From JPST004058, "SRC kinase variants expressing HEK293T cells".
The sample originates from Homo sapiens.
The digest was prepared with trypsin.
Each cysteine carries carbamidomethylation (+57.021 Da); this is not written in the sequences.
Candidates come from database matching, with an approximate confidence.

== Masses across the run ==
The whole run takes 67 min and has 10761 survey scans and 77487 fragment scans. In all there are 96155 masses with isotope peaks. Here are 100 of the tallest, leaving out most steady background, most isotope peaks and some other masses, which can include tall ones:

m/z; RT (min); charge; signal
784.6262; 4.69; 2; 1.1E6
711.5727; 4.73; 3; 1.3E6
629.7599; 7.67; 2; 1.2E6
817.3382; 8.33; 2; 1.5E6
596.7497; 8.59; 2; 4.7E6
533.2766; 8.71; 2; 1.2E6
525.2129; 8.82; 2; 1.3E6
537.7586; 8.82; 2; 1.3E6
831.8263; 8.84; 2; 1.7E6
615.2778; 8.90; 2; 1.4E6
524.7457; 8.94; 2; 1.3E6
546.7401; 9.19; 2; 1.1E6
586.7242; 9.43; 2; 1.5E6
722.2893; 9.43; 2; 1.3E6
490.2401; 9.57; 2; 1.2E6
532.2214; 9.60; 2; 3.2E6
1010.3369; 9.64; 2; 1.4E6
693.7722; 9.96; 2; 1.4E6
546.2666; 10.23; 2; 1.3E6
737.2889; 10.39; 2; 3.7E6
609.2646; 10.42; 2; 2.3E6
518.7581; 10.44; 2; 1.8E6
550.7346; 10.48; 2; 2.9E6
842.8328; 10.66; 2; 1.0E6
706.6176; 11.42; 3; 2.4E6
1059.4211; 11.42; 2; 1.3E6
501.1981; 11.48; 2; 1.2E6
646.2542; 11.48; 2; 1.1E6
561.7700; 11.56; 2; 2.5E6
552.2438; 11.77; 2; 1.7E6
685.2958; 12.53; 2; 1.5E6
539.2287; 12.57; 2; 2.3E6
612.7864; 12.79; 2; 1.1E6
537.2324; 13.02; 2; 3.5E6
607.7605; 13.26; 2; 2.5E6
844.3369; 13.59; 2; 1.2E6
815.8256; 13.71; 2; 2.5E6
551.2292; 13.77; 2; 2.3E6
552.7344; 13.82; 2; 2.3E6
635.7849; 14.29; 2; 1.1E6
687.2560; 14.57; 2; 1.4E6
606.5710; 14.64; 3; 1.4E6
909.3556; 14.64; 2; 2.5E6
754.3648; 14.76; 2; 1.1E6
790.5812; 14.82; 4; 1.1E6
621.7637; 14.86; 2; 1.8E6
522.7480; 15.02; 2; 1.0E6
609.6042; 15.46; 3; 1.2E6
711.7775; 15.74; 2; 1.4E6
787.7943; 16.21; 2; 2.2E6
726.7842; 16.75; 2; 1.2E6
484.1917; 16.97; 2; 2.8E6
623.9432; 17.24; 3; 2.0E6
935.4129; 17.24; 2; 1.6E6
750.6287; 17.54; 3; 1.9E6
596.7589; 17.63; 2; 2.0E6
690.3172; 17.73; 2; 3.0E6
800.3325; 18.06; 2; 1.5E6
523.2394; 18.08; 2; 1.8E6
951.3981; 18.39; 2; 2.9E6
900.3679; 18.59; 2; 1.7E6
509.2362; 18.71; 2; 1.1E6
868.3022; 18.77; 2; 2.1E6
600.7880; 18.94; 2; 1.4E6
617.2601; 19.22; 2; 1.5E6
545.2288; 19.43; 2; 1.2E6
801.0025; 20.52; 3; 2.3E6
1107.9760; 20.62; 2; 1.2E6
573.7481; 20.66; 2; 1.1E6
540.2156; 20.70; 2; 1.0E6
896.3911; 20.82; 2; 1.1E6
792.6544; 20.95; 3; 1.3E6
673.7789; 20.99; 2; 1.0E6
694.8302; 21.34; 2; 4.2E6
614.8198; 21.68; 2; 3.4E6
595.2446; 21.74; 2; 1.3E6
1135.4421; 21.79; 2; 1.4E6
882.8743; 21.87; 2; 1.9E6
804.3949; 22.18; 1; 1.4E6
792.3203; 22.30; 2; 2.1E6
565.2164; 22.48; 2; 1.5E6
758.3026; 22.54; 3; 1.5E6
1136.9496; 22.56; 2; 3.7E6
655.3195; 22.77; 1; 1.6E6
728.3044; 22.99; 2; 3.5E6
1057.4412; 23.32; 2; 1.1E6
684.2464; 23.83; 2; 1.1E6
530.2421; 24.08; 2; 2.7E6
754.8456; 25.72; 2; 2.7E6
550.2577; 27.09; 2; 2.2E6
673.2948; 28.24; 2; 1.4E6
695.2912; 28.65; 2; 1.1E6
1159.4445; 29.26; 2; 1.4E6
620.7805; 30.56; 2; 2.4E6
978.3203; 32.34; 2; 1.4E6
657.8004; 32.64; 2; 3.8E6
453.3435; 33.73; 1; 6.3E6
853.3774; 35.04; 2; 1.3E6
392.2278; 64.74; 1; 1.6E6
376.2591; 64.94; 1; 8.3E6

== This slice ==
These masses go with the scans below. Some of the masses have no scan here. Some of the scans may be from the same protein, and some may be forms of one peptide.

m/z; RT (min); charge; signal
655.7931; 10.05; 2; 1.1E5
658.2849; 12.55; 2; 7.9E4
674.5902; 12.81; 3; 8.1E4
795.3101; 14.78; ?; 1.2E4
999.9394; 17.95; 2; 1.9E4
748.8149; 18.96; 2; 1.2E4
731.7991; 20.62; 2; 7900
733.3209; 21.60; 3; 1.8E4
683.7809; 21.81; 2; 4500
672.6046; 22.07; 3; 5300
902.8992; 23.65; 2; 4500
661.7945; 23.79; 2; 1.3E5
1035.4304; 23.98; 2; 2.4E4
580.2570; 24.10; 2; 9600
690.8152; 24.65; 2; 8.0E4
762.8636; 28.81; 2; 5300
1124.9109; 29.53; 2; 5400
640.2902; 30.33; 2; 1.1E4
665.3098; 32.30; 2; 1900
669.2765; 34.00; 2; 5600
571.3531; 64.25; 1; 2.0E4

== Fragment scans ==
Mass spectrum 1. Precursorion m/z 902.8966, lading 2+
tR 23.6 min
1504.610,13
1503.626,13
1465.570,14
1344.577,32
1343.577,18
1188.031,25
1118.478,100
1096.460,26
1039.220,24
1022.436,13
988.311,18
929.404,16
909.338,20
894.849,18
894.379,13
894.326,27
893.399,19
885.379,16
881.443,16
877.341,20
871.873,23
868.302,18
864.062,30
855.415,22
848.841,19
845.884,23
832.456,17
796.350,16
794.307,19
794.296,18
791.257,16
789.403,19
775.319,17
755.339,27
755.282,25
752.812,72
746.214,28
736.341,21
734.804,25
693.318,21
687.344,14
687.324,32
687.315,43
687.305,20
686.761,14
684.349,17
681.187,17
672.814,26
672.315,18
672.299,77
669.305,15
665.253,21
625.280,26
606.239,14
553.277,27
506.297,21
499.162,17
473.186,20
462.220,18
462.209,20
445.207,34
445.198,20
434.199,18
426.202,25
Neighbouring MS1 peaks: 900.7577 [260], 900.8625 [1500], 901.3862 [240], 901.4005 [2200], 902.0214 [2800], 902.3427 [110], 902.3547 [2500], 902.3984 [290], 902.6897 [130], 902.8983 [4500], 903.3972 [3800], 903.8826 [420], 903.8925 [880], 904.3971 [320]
Ion assignments: [(462.209, "b4"), (473.186, "int SCPQ"), (665.253, "y5"), (669.305, "b6-H2O"), (672.299, "y11++"), (687.315, "b6"), (794.296, "y6"), (894.379, "parent-NH3++"), (1118.478, "y9"), (1343.577, "y11"), (1503.626, "y12")]
Match: LTSCPQPLNETSY(ph)SK
Posterior probability: 90%

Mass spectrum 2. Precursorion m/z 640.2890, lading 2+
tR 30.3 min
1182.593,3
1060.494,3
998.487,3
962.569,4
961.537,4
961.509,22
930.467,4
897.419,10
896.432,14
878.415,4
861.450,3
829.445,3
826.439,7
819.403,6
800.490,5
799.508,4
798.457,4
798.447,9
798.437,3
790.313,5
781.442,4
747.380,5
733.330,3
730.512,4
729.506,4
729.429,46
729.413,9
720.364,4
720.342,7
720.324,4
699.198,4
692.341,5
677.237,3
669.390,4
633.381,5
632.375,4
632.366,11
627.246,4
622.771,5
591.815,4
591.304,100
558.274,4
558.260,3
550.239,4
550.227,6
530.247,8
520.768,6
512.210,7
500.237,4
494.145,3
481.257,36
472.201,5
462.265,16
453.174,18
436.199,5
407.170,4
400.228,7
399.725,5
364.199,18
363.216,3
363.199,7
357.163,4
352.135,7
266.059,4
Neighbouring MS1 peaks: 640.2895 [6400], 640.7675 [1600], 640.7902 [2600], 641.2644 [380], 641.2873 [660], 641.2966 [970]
Ion assignments: [(363.199, "y3"), (399.725, "y8-H3PO4++"), (453.174, "b4-H3PO4"), (462.265, "y4"), (481.257, "y9-H3PO4++"), (530.247, "y9++"), (550.227, "b5-H3PO4"), (591.304, "parent-H3PO4++"), (632.375, "y6"), (720.342, "b7-H3PO4"), (729.429, "y7"), (798.447, "y8-H3PO4"), (819.403, "b8-H3PO4"), (878.415, "y8-H2O"), (896.432, "y8"), (961.509, "y9-H3PO4")]
Match: GYYS(ph)PGIVSTR
Posterior probability: 99%

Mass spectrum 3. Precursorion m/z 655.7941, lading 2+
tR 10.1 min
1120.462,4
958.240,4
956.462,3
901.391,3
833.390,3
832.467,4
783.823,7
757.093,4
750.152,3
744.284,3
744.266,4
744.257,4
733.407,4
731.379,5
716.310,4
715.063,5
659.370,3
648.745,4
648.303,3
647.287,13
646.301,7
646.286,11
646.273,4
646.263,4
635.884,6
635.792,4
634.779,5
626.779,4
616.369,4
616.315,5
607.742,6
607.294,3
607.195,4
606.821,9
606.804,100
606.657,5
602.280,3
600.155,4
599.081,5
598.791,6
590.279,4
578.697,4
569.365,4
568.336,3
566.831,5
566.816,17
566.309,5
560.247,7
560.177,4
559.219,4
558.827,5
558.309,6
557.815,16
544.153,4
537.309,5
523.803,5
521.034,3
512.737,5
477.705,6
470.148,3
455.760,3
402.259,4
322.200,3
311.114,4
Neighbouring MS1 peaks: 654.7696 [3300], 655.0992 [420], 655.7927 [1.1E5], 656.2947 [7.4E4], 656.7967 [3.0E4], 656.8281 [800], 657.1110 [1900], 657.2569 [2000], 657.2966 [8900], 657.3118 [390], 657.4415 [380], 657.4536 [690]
Ion assignments: [(606.804, "parent-H3PO4++"), (646.286, "b5-H3PO4"), (647.287, "parent-NH3++"), (716.310, "y6-H2O"), (733.407, "y7-H3PO4"), (744.257, "b5")]
Match: RRS(ph)PS(ph)PPPTR
Posterior probability: 30%
Also possible: RRSPS(ph)PPPT(ph)R [15%]; RRS(ph)PSPPPT(ph)R [15%]
The site of the modification is ambiguous.

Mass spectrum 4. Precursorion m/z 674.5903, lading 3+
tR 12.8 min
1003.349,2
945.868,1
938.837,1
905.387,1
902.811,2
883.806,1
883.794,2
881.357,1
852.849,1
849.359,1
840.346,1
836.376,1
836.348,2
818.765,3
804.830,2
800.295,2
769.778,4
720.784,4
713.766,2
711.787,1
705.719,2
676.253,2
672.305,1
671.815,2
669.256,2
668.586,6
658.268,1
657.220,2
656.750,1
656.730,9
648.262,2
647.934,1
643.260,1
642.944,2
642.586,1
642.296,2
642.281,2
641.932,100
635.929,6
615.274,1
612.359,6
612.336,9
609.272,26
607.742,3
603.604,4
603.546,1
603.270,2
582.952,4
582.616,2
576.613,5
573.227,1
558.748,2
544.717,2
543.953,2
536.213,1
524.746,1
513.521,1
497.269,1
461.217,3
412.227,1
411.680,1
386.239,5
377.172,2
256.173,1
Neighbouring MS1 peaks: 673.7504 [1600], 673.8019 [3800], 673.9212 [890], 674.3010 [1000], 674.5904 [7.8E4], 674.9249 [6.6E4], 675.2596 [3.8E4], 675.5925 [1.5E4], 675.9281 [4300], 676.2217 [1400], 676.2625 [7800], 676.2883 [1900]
Ion assignments: [(256.173, "b2"), (377.172, "b6++"), (386.239, "y4"), (411.680, "b7-H3PO4++"), (412.227, "b4-H3PO4"), (461.217, "b8-H3PO4++"), (497.269, "y5-H2O"), (544.717, "b9-H3PO4++"), (573.227, "b10-H3PO4++"), (612.336, "y6"), (641.932, "parent-H3PO4+++"), (656.730, "b11-H3PO4++"), (668.586, "parent-H2O+++"), (705.719, "b11++"), (769.778, "b13-H3PO4++"), (800.295, "y14++"), (818.765, "b13++"), (836.348, "y8"), (883.794, "y15++"), (902.811, "b15++"), (905.387, "y9-H3PO4"), (1003.349, "y9")]
Match: RVS(ph)SSRS(ph)VS(ph)GS(ph)PEPAAK
Posterior probability: 55%
Also possible: RVS(ph)SS(ph)RSVS(ph)GS(ph)PEPAAK [15%]; RVSS(ph)SRS(ph)VS(ph)GS(ph)PEPAAK [15%]; RVSSS(ph)RS(ph)VS(ph)GS(ph)PEPAAK [5%]
The site of the modification is ambiguous.

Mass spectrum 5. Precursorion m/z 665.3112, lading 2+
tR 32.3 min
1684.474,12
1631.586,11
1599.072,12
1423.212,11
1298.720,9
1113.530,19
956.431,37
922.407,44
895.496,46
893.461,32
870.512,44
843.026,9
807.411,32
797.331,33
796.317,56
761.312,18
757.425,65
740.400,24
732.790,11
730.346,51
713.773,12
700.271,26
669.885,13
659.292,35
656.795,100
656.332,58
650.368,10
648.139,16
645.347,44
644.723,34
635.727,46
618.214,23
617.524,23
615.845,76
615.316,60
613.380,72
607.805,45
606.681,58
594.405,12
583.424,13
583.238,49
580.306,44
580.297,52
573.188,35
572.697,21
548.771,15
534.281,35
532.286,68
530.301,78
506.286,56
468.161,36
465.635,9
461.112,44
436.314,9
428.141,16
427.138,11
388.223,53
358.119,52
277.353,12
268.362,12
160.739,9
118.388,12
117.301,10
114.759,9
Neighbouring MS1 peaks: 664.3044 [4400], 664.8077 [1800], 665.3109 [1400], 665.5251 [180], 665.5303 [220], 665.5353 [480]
Ion assignments: [(530.301, "y4"), (573.188, "b4"), (656.795, "parent-NH3++"), (740.400, "y6-NH3"), (757.425, "y6"), (870.512, "y7"), (1113.530, "y8")]
Match: SEY(ph)LLNQNLR
Posterior probability: 90%

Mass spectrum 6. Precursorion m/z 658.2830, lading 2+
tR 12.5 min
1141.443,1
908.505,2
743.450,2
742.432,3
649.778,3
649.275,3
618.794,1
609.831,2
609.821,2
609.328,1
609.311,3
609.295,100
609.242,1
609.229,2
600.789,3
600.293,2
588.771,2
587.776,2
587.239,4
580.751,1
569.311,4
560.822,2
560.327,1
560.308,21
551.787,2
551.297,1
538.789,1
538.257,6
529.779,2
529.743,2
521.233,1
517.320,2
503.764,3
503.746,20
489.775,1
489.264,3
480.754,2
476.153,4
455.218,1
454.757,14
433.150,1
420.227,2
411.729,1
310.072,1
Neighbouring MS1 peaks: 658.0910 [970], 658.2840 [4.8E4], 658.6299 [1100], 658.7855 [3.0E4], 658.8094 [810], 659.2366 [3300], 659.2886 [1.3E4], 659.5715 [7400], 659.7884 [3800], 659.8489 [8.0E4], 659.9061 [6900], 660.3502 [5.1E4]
Ion assignments: [(454.757, "y8-H3PO4++"), (455.218, "y7++"), (476.153, "b5-H3PO4"), (503.746, "y8++"), (517.320, "y4"), (538.257, "y9-H3PO4++"), (587.239, "y9++"), (609.295, "parent-H3PO4++"), (649.275, "parent-H2O++"), (649.778, "parent-H2O++ iso1"), (742.432, "y6"), (908.505, "y8-H3PO4"), (1141.443, "b10")]
Match: AAS(ph)PS(ph)PQSVRR
Posterior probability: 99%

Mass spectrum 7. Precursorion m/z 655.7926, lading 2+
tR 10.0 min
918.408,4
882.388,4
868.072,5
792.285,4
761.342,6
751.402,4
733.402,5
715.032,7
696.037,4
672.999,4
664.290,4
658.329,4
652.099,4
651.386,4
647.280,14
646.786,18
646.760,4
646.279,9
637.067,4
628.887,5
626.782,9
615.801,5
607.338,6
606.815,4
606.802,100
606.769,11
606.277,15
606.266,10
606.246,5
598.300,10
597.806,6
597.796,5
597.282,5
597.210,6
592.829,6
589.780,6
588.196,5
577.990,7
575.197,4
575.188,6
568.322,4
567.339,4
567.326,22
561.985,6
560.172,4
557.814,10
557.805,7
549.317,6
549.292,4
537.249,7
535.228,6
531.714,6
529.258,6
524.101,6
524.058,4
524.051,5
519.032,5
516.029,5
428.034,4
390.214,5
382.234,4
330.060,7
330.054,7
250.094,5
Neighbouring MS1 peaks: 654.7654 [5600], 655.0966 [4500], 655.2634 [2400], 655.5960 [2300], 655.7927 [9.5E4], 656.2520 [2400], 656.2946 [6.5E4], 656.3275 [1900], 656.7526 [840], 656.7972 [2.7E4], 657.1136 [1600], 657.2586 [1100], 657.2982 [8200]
Ion assignments: [(382.234, "b3-H3PO4"), (549.317, "y5-H2O"), (567.326, "y5"), (606.802, "parent-H3PO4++"), (646.279, "b5-H3PO4"), (646.786, "parent-H2O++"), (647.280, "parent-NH3++"), (733.402, "y7-H3PO4")]
Match: RRS(ph)PS(ph)PPPTR
Posterior probability: 55%

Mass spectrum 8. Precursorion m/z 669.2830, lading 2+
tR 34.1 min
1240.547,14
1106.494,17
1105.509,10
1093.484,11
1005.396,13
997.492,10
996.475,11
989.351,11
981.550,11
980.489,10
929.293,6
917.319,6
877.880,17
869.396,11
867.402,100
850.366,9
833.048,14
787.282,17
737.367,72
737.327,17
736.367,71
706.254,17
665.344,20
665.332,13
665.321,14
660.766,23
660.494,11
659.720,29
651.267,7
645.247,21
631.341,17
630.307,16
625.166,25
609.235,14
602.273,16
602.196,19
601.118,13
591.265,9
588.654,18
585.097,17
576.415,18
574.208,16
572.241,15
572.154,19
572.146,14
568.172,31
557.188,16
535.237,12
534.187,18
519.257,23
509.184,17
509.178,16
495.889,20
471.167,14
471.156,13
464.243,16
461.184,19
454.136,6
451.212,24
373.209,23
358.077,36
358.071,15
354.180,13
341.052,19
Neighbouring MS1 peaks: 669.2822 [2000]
Ion assignments: [(341.052, "b2-NH3"), (358.077, "b2"), (454.136, "b3-NH3"), (471.167, "b3"), (574.208, "a4"), (602.196, "b4"), (660.766, "parent-NH3++"), (665.321, "y6"), (736.367, "y7"), (850.366, "y8-NH3"), (867.402, "y8"), (917.319, "b7-NH3"), (980.489, "y9"), (1005.396, "b8")]
Match: Y(ph)NIMAFNAADK
Posterior probability: 99%

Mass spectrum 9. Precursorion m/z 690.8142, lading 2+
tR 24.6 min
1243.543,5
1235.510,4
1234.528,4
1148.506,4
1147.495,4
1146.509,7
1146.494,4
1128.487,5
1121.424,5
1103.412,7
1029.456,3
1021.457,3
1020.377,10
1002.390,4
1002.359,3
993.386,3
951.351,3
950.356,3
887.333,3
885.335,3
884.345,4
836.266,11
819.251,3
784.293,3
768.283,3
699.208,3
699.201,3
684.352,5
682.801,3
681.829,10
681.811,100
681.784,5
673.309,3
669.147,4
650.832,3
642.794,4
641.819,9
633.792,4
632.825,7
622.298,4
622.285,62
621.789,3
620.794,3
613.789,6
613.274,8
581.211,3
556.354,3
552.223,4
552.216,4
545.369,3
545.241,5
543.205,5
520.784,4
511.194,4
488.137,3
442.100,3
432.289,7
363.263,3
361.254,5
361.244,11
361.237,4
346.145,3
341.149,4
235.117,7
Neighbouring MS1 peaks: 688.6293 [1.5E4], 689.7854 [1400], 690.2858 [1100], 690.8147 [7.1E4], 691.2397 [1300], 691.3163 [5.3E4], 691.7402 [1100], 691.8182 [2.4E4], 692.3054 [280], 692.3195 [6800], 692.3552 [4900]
Ion assignments: [(235.117, "b2"), (341.149, "int PEN"), (346.145, "b3-H2O"), (361.244, "y3"), (432.289, "y4"), (545.369, "y5"), (552.216, "b9-H2O++"), (613.274, "y10-H2O++"), (622.285, "y10++"), (641.819, "parent-H3PO4++"), (681.811, "parent-H2O++"), (699.201, "int PENY(ph)D"), (819.251, "b6-NH3"), (836.266, "b6"), (1002.359, "b8-H2O"), (1020.377, "b8"), (1103.412, "b9-H2O"), (1121.424, "b9"), (1128.487, "y9-H2O"), (1146.509, "y9"), (1234.528, "b10"), (1243.543, "y10")]
Match: HPENY(ph)DLATLK
Posterior probability: 99%

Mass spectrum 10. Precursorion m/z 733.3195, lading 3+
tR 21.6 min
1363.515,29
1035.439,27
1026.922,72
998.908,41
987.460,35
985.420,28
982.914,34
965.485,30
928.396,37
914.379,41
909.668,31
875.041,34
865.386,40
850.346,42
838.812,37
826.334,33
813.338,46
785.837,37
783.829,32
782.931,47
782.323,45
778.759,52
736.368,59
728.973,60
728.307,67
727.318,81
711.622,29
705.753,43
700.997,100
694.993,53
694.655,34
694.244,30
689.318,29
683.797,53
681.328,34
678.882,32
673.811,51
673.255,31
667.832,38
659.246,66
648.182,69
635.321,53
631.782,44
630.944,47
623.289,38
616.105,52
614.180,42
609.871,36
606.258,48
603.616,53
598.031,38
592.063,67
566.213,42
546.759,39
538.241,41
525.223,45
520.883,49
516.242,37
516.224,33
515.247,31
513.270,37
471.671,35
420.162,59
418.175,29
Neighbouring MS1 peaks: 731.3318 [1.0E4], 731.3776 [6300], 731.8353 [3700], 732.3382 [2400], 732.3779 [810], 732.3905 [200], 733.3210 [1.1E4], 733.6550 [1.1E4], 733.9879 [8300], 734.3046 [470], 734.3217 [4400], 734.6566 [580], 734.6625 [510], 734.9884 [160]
Ion assignments: [(418.175, "y3-NH3"), (623.289, "y11-H2O++"), (635.321, "y5"), (673.255, "b13-H2O++"), (681.328, "b7"), (727.318, "parent-H2O+++"), (736.368, "y6"), (782.323, "b15++"), (785.837, "y14-H2O++"), (982.914, "y18-H2O++"), (1026.922, "y19-NH3++"), (1035.439, "y19++"), (1363.515, "b13")]
Match: KSEAGHASS(ph)PDSEVTSLCQK
Posterior probability: 45%
Also possible: KSEAGHASSPDS(ph)EVTSLCQK [25%]; KSEAGHAS(ph)SPDSEVTSLCQK [15%]
The site of the modification is ambiguous.

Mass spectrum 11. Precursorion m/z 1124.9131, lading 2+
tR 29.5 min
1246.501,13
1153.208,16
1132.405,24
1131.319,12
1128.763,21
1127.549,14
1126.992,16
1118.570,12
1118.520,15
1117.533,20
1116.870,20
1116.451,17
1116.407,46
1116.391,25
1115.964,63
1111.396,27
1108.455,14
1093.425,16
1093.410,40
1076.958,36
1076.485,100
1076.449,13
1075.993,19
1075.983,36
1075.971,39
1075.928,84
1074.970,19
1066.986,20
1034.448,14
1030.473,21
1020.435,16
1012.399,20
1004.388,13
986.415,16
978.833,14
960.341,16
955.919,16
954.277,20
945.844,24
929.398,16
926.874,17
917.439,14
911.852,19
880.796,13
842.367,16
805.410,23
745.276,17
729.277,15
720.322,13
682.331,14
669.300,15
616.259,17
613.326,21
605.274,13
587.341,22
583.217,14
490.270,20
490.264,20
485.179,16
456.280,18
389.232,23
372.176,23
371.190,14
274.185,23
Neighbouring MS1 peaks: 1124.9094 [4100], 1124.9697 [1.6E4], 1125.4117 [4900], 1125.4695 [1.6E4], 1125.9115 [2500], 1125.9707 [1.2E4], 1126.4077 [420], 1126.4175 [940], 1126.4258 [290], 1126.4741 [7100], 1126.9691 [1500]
Ion assignments: [(485.179, "b3"), (745.276, "y13-NH3++"), (1004.388, "y9"), (1075.928, "parent-H3PO4++"), (1116.391, "b8"), (1116.407, "y10-NH3")]
Match: IY(ph)QEEEM(ox)PESGAGS(ph)EFNR
Posterior probability: 50%
Also possible: IY(ph)QEEEM(ox)PES(ph)GAGSEFNR [10%]
The site of the modification is ambiguous.

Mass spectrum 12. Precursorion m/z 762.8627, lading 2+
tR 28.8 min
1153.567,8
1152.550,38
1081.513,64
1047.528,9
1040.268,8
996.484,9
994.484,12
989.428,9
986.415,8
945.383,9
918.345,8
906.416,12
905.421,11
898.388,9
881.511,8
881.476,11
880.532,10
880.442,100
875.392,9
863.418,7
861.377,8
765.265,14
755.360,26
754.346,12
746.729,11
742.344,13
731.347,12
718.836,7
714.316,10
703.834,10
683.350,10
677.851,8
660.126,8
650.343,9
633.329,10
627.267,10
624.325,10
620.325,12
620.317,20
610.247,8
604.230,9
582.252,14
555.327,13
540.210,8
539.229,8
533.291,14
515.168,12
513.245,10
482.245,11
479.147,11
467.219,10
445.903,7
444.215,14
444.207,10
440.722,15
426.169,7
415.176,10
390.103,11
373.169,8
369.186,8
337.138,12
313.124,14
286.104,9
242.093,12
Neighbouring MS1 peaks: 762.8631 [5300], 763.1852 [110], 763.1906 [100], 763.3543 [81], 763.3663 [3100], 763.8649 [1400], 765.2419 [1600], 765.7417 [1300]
Ion assignments: [(373.169, "b4"), (440.722, "y8++"), (444.207, "b5"), (533.291, "y5"), (620.325, "y6"), (624.325, "y12-H2O++"), (627.267, "b7-H2O"), (633.329, "y12++"), (742.344, "b8"), (754.346, "parent-NH3++"), (863.418, "y8-NH3"), (880.442, "y8"), (994.484, "y9"), (1081.513, "y10"), (1152.550, "y11")]
Match: DGSLASNPYSGDLTK
Posterior probability: 99%

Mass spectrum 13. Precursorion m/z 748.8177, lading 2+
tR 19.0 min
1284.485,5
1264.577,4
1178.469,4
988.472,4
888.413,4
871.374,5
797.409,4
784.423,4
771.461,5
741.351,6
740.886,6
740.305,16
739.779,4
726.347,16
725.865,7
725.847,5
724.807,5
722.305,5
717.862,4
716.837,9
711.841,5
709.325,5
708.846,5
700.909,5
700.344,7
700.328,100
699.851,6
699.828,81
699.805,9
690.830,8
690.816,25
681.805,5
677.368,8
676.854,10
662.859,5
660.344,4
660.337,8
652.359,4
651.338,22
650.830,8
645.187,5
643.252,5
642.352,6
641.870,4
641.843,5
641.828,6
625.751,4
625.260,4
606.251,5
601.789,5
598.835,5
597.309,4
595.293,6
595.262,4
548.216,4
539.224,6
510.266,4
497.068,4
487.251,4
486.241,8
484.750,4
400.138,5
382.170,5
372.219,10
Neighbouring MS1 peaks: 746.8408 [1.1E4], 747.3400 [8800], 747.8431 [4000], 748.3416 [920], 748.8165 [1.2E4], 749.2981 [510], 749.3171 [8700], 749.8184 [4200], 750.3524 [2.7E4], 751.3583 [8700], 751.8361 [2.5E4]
Ion assignments: [(372.219, "y3"), (400.138, "b2"), (539.224, "y4"), (699.828, "parent-H3PO4++"), (700.328, "parent-H3PO4++ iso1"), (740.305, "parent-NH3++"), (871.374, "b7")]
Match: RY(ph)PSSISSS(ph)PQK
Posterior probability: 45%
Also possible: RYPS(ph)SISSS(ph)PQK [10%]; RY(ph)PSSISS(ph)SPQK [10%]; RYPSS(ph)ISSS(ph)PQK [5%]
The site of the modification is ambiguous.

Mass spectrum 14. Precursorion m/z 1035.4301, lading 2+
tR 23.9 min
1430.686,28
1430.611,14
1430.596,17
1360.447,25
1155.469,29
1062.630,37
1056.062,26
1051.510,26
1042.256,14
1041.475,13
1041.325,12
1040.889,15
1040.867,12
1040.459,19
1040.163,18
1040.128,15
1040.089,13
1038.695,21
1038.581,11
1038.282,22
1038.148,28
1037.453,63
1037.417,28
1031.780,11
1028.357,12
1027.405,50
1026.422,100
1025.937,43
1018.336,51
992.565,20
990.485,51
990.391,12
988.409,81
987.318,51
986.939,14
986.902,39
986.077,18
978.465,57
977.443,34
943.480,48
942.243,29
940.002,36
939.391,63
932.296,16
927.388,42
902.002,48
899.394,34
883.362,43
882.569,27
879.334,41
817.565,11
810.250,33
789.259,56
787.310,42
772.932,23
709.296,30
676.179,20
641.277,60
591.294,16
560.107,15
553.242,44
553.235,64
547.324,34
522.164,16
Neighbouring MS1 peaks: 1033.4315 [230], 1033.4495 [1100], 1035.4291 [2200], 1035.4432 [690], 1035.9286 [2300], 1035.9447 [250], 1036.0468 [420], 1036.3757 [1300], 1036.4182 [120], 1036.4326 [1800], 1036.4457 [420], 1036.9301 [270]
Ion assignments: [(553.235, "b6"), (709.296, "b8-H2O"), (883.362, "y16-NH3++"), (927.388, "y17++"), (939.391, "b10"), (1026.422, "b11"), (1027.405, "y8-NH3"), (1155.469, "b12"), (1430.596, "y12")]
Match: SEAGHASSPDSEVTS(ph)LCQK
Posterior probability: 50%
Also possible: SEAGHASSPDSEVT(ph)SLCQK [25%]; SEAGHASS(ph)PDSEVTSLCQK [5%]
The site of the modification is ambiguous.

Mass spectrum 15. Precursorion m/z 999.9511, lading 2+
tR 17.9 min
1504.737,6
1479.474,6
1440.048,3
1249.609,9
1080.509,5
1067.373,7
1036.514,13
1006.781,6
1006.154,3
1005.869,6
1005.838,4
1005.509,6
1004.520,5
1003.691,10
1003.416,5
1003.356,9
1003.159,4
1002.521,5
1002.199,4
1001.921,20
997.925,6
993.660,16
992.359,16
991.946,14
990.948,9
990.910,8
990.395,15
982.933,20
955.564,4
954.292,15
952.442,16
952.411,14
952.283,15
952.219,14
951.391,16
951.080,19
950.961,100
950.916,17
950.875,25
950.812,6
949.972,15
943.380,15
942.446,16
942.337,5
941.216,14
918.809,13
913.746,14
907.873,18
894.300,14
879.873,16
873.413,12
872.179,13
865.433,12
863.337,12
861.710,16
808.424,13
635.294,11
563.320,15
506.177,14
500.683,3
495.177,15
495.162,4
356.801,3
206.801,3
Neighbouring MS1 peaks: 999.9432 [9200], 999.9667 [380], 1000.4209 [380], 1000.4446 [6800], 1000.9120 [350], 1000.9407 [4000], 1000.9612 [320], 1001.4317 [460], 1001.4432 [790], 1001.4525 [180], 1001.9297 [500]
Ion assignments: [(495.177, "b4"), (563.320, "y5"), (808.424, "y8"), (865.433, "y9"), (950.961, "parent-H3PO4++"), (990.948, "parent-H2O++"), (1249.609, "y13"), (1504.737, "y16")]
Match: GNS(ph)RPGTPSAEGGSTSSTLR
Posterior probability: 85%

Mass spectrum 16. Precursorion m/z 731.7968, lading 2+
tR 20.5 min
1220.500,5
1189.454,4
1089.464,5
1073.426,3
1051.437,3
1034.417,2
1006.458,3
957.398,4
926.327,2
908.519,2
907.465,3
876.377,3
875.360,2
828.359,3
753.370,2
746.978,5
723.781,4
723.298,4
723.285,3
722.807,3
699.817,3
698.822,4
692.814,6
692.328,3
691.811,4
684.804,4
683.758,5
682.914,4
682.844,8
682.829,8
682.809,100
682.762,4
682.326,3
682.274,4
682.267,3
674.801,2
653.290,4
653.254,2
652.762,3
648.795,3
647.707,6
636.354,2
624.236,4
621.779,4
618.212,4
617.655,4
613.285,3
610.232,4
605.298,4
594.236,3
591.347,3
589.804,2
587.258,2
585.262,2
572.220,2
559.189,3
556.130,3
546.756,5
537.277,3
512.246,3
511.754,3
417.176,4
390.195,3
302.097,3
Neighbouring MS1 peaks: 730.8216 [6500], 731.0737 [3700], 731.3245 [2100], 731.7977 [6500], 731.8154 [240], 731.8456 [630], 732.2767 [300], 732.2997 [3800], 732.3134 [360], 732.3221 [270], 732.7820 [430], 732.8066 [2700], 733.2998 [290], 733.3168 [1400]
Ion assignments: [(390.195, "y3"), (511.754, "y8++"), (556.130, "b5"), (652.762, "y10++"), (682.809, "parent-H3PO4++"), (723.285, "parent-NH3++"), (723.781, "parent-NH3++ iso1"), (907.465, "y7"), (926.327, "b8"), (1089.464, "b10-H3PO4")]
Match: SADS(ph)DRDVFNEK
Posterior probability: 30%
Also possible: S(ph)ADSDRDVFNEK [10%]
The site of the modification is ambiguous.

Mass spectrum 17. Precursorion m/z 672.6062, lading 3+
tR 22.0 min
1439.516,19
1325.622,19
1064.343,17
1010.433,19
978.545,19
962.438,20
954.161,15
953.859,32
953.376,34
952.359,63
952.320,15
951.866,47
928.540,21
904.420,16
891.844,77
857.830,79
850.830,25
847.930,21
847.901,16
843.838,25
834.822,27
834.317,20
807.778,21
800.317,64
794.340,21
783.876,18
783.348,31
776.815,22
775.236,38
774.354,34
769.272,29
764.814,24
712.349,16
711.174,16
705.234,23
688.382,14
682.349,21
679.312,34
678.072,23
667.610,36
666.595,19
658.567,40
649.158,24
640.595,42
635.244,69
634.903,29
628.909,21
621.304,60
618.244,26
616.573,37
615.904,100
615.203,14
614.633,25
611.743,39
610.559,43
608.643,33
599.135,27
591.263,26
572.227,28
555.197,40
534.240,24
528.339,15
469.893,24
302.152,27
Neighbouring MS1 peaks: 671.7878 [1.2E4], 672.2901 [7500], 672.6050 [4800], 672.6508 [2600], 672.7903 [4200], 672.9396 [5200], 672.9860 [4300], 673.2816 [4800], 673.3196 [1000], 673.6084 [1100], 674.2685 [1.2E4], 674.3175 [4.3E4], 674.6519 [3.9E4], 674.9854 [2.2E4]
Ion assignments: [(302.152, "b3"), (572.227, "y14+++"), (611.743, "b10++"), (615.904, "y15+++"), (666.595, "parent-H2O+++"), (775.236, "b6"), (776.815, "b13++"), (794.340, "y7"), (800.317, "y13++"), (834.317, "b14++"), (834.822, "b14++ iso1"), (857.830, "y14++"), (891.844, "b15++"), (951.866, "y16++"), (952.359, "y16++ iso1"), (1010.433, "y9-H2O"), (1439.516, "b12")]
Match: LGMDY(ph)DGRPHCGLDDSK
Posterior probability: 99%

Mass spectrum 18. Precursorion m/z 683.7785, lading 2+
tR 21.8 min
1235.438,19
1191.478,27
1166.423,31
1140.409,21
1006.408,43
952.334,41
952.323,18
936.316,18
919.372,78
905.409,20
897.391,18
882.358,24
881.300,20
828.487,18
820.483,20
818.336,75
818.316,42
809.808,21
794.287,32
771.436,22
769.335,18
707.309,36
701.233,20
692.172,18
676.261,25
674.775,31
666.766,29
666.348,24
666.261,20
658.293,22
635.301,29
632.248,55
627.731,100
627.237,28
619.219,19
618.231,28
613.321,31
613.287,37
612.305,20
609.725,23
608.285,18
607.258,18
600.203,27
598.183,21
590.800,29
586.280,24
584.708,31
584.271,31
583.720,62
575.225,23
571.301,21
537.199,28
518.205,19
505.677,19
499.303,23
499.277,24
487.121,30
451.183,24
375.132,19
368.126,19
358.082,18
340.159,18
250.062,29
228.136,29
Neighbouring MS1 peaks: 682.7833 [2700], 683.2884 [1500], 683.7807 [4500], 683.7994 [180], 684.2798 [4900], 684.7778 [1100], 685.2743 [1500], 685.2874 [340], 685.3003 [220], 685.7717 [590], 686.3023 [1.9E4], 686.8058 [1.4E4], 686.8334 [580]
Ion assignments: [(451.183, "y6-H2O++"), (518.205, "y3"), (583.720, "y8++"), (618.231, "y9-H2O++"), (627.237, "y9++"), (632.248, "y4"), (674.775, "parent-H2O++"), (818.316, "y5"), (919.372, "y6"), (1006.408, "y7"), (1166.423, "y8"), (1235.438, "y9-H2O")]
Match: LSCSTWNY(ph)QK
Posterior probability: 99%

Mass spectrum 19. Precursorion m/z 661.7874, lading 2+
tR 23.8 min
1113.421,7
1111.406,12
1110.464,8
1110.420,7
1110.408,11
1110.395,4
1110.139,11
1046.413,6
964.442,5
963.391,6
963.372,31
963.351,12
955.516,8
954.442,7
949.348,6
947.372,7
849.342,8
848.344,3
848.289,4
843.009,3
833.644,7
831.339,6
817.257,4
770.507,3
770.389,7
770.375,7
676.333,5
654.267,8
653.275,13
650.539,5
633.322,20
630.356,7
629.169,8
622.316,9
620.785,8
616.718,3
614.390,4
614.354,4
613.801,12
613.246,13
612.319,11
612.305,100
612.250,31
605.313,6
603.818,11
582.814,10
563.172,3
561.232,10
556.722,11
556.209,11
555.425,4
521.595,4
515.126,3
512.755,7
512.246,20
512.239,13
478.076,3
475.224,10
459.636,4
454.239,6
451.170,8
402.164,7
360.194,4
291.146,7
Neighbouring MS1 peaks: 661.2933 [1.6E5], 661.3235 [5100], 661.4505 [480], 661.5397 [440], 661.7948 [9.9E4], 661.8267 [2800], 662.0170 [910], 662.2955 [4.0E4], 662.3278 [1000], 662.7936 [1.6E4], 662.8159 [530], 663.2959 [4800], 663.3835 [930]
Ion assignments: [(360.194, "b3"), (475.224, "b4"), (605.313, "y5"), (612.250, "y9++"), (653.275, "parent-NH3++"), (848.344, "y6"), (963.372, "y7"), (1046.413, "y8-CH4SO"), (1110.408, "y8"), (1111.406, "y8 iso1")]
Match: VIM(ox)DY(ph)ESLEK
Posterior probability: 99%

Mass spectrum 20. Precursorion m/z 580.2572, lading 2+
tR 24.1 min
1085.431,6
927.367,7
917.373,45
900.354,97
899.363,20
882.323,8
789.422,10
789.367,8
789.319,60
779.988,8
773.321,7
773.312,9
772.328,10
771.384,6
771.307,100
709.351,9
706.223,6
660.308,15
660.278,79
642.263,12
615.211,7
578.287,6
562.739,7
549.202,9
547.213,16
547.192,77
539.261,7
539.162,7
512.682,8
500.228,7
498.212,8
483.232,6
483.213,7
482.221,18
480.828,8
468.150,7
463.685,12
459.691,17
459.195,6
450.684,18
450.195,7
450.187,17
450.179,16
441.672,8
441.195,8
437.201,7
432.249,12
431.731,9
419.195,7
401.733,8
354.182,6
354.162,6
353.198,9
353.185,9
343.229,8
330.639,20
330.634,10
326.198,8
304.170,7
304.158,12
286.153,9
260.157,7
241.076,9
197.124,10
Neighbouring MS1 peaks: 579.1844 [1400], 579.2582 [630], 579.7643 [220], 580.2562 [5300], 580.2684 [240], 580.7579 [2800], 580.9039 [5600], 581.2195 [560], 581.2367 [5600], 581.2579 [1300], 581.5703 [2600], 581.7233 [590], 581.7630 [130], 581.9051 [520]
Ion assignments: [(286.153, "y2-H2O"), (304.158, "y2"), (330.639, "y4++"), (353.185, "b3-H2O"), (354.162, "b3-NH3"), (450.187, "y6-H2O++"), (450.684, "y6-NH3++"), (459.195, "y6++"), (482.221, "b4-H2O"), (483.213, "b4-NH3"), (500.228, "b4"), (547.192, "y3"), (642.263, "y4-H2O"), (660.278, "y4"), (771.307, "y5-H2O"), (789.319, "y5"), (899.363, "y6-H2O"), (900.354, "y6-NH3"), (917.373, "y6")]
Match: ELQELY(ph)ER
Posterior probability: 99%

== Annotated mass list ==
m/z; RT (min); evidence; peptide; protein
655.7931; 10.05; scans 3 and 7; RRS(ph)PS(ph)PPPTR (uncertain); SRRM1, if the peptide is right
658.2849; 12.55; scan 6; AAS(ph)PS(ph)PQSVRR; SRRM1
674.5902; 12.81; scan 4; RVS(ph)SSRS(ph)VS(ph)GS(ph)PEPAAK (site uncertain); SRRM1
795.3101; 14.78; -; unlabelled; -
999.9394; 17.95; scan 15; GNS(ph)RPGTPSAEGGSTSSTLR; GTF2F1
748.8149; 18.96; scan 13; RY(ph)PSSISSS(ph)PQK (only a guess); UBAP2L, if the peptide is right
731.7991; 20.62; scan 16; SADS(ph)DRDVFNEK (only a guess); PPWD1, if the peptide is right
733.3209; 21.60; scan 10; KSEAGHASS(ph)PDSEVTSLCQK (site uncertain); ZCCHC8
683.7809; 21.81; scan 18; LSCSTWNY(ph)QK; WDR36
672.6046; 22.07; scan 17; LGMDY(ph)DGRPHCGLDDSK; ERI1
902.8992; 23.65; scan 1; LTSCPQPLNETSY(ph)SK; BDP1
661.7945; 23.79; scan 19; VIM(ox)DY(ph)ESLEK; PNP
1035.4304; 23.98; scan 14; SEAGHASSPDSEVTS(ph)LCQK (site uncertain); ZCCHC8
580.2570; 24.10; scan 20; ELQELY(ph)ER; WNK3
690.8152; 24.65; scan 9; HPENY(ph)DLATLK; GTF2I (or a close relative)
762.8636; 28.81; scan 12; DGSLASNPYSGDLTK; UBAP2L
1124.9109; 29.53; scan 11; IY(ph)QEEEM(ox)PESGAGS(ph)EFNR (uncertain); GTF2F1, if the peptide is right
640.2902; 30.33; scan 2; GYYS(ph)PGIVSTR; GTF3C1
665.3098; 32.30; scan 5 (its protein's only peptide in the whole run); SEY(ph)LLNQNLR; STIL (rests on one peptide)
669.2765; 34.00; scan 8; Y(ph)NIMAFNAADK; GTF2F1
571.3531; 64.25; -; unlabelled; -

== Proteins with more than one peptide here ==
- Scans 4 and 6: 2 peptides of Serine/arginine repetitive matrix protein 1 (SRRM1, Q8IYB3). These scans cover residues 736-762 of its 904 residues. Scans 3 and 7 may belong here too.
- Scans 8 and 15: 2 peptides of General transcription factor IIF subunit 1 (GTF2F1, P35269). These scans cover residues 26-36 and 383-402 of its 517 residues. Scan 11 may belong here too.
- Scans 10 and 14: 2 peptides of Zinc finger CCHC domain-containing protein 8 (ZCCHC8, Q6NZY4). These scans cover residues 590-609 of its 707 residues.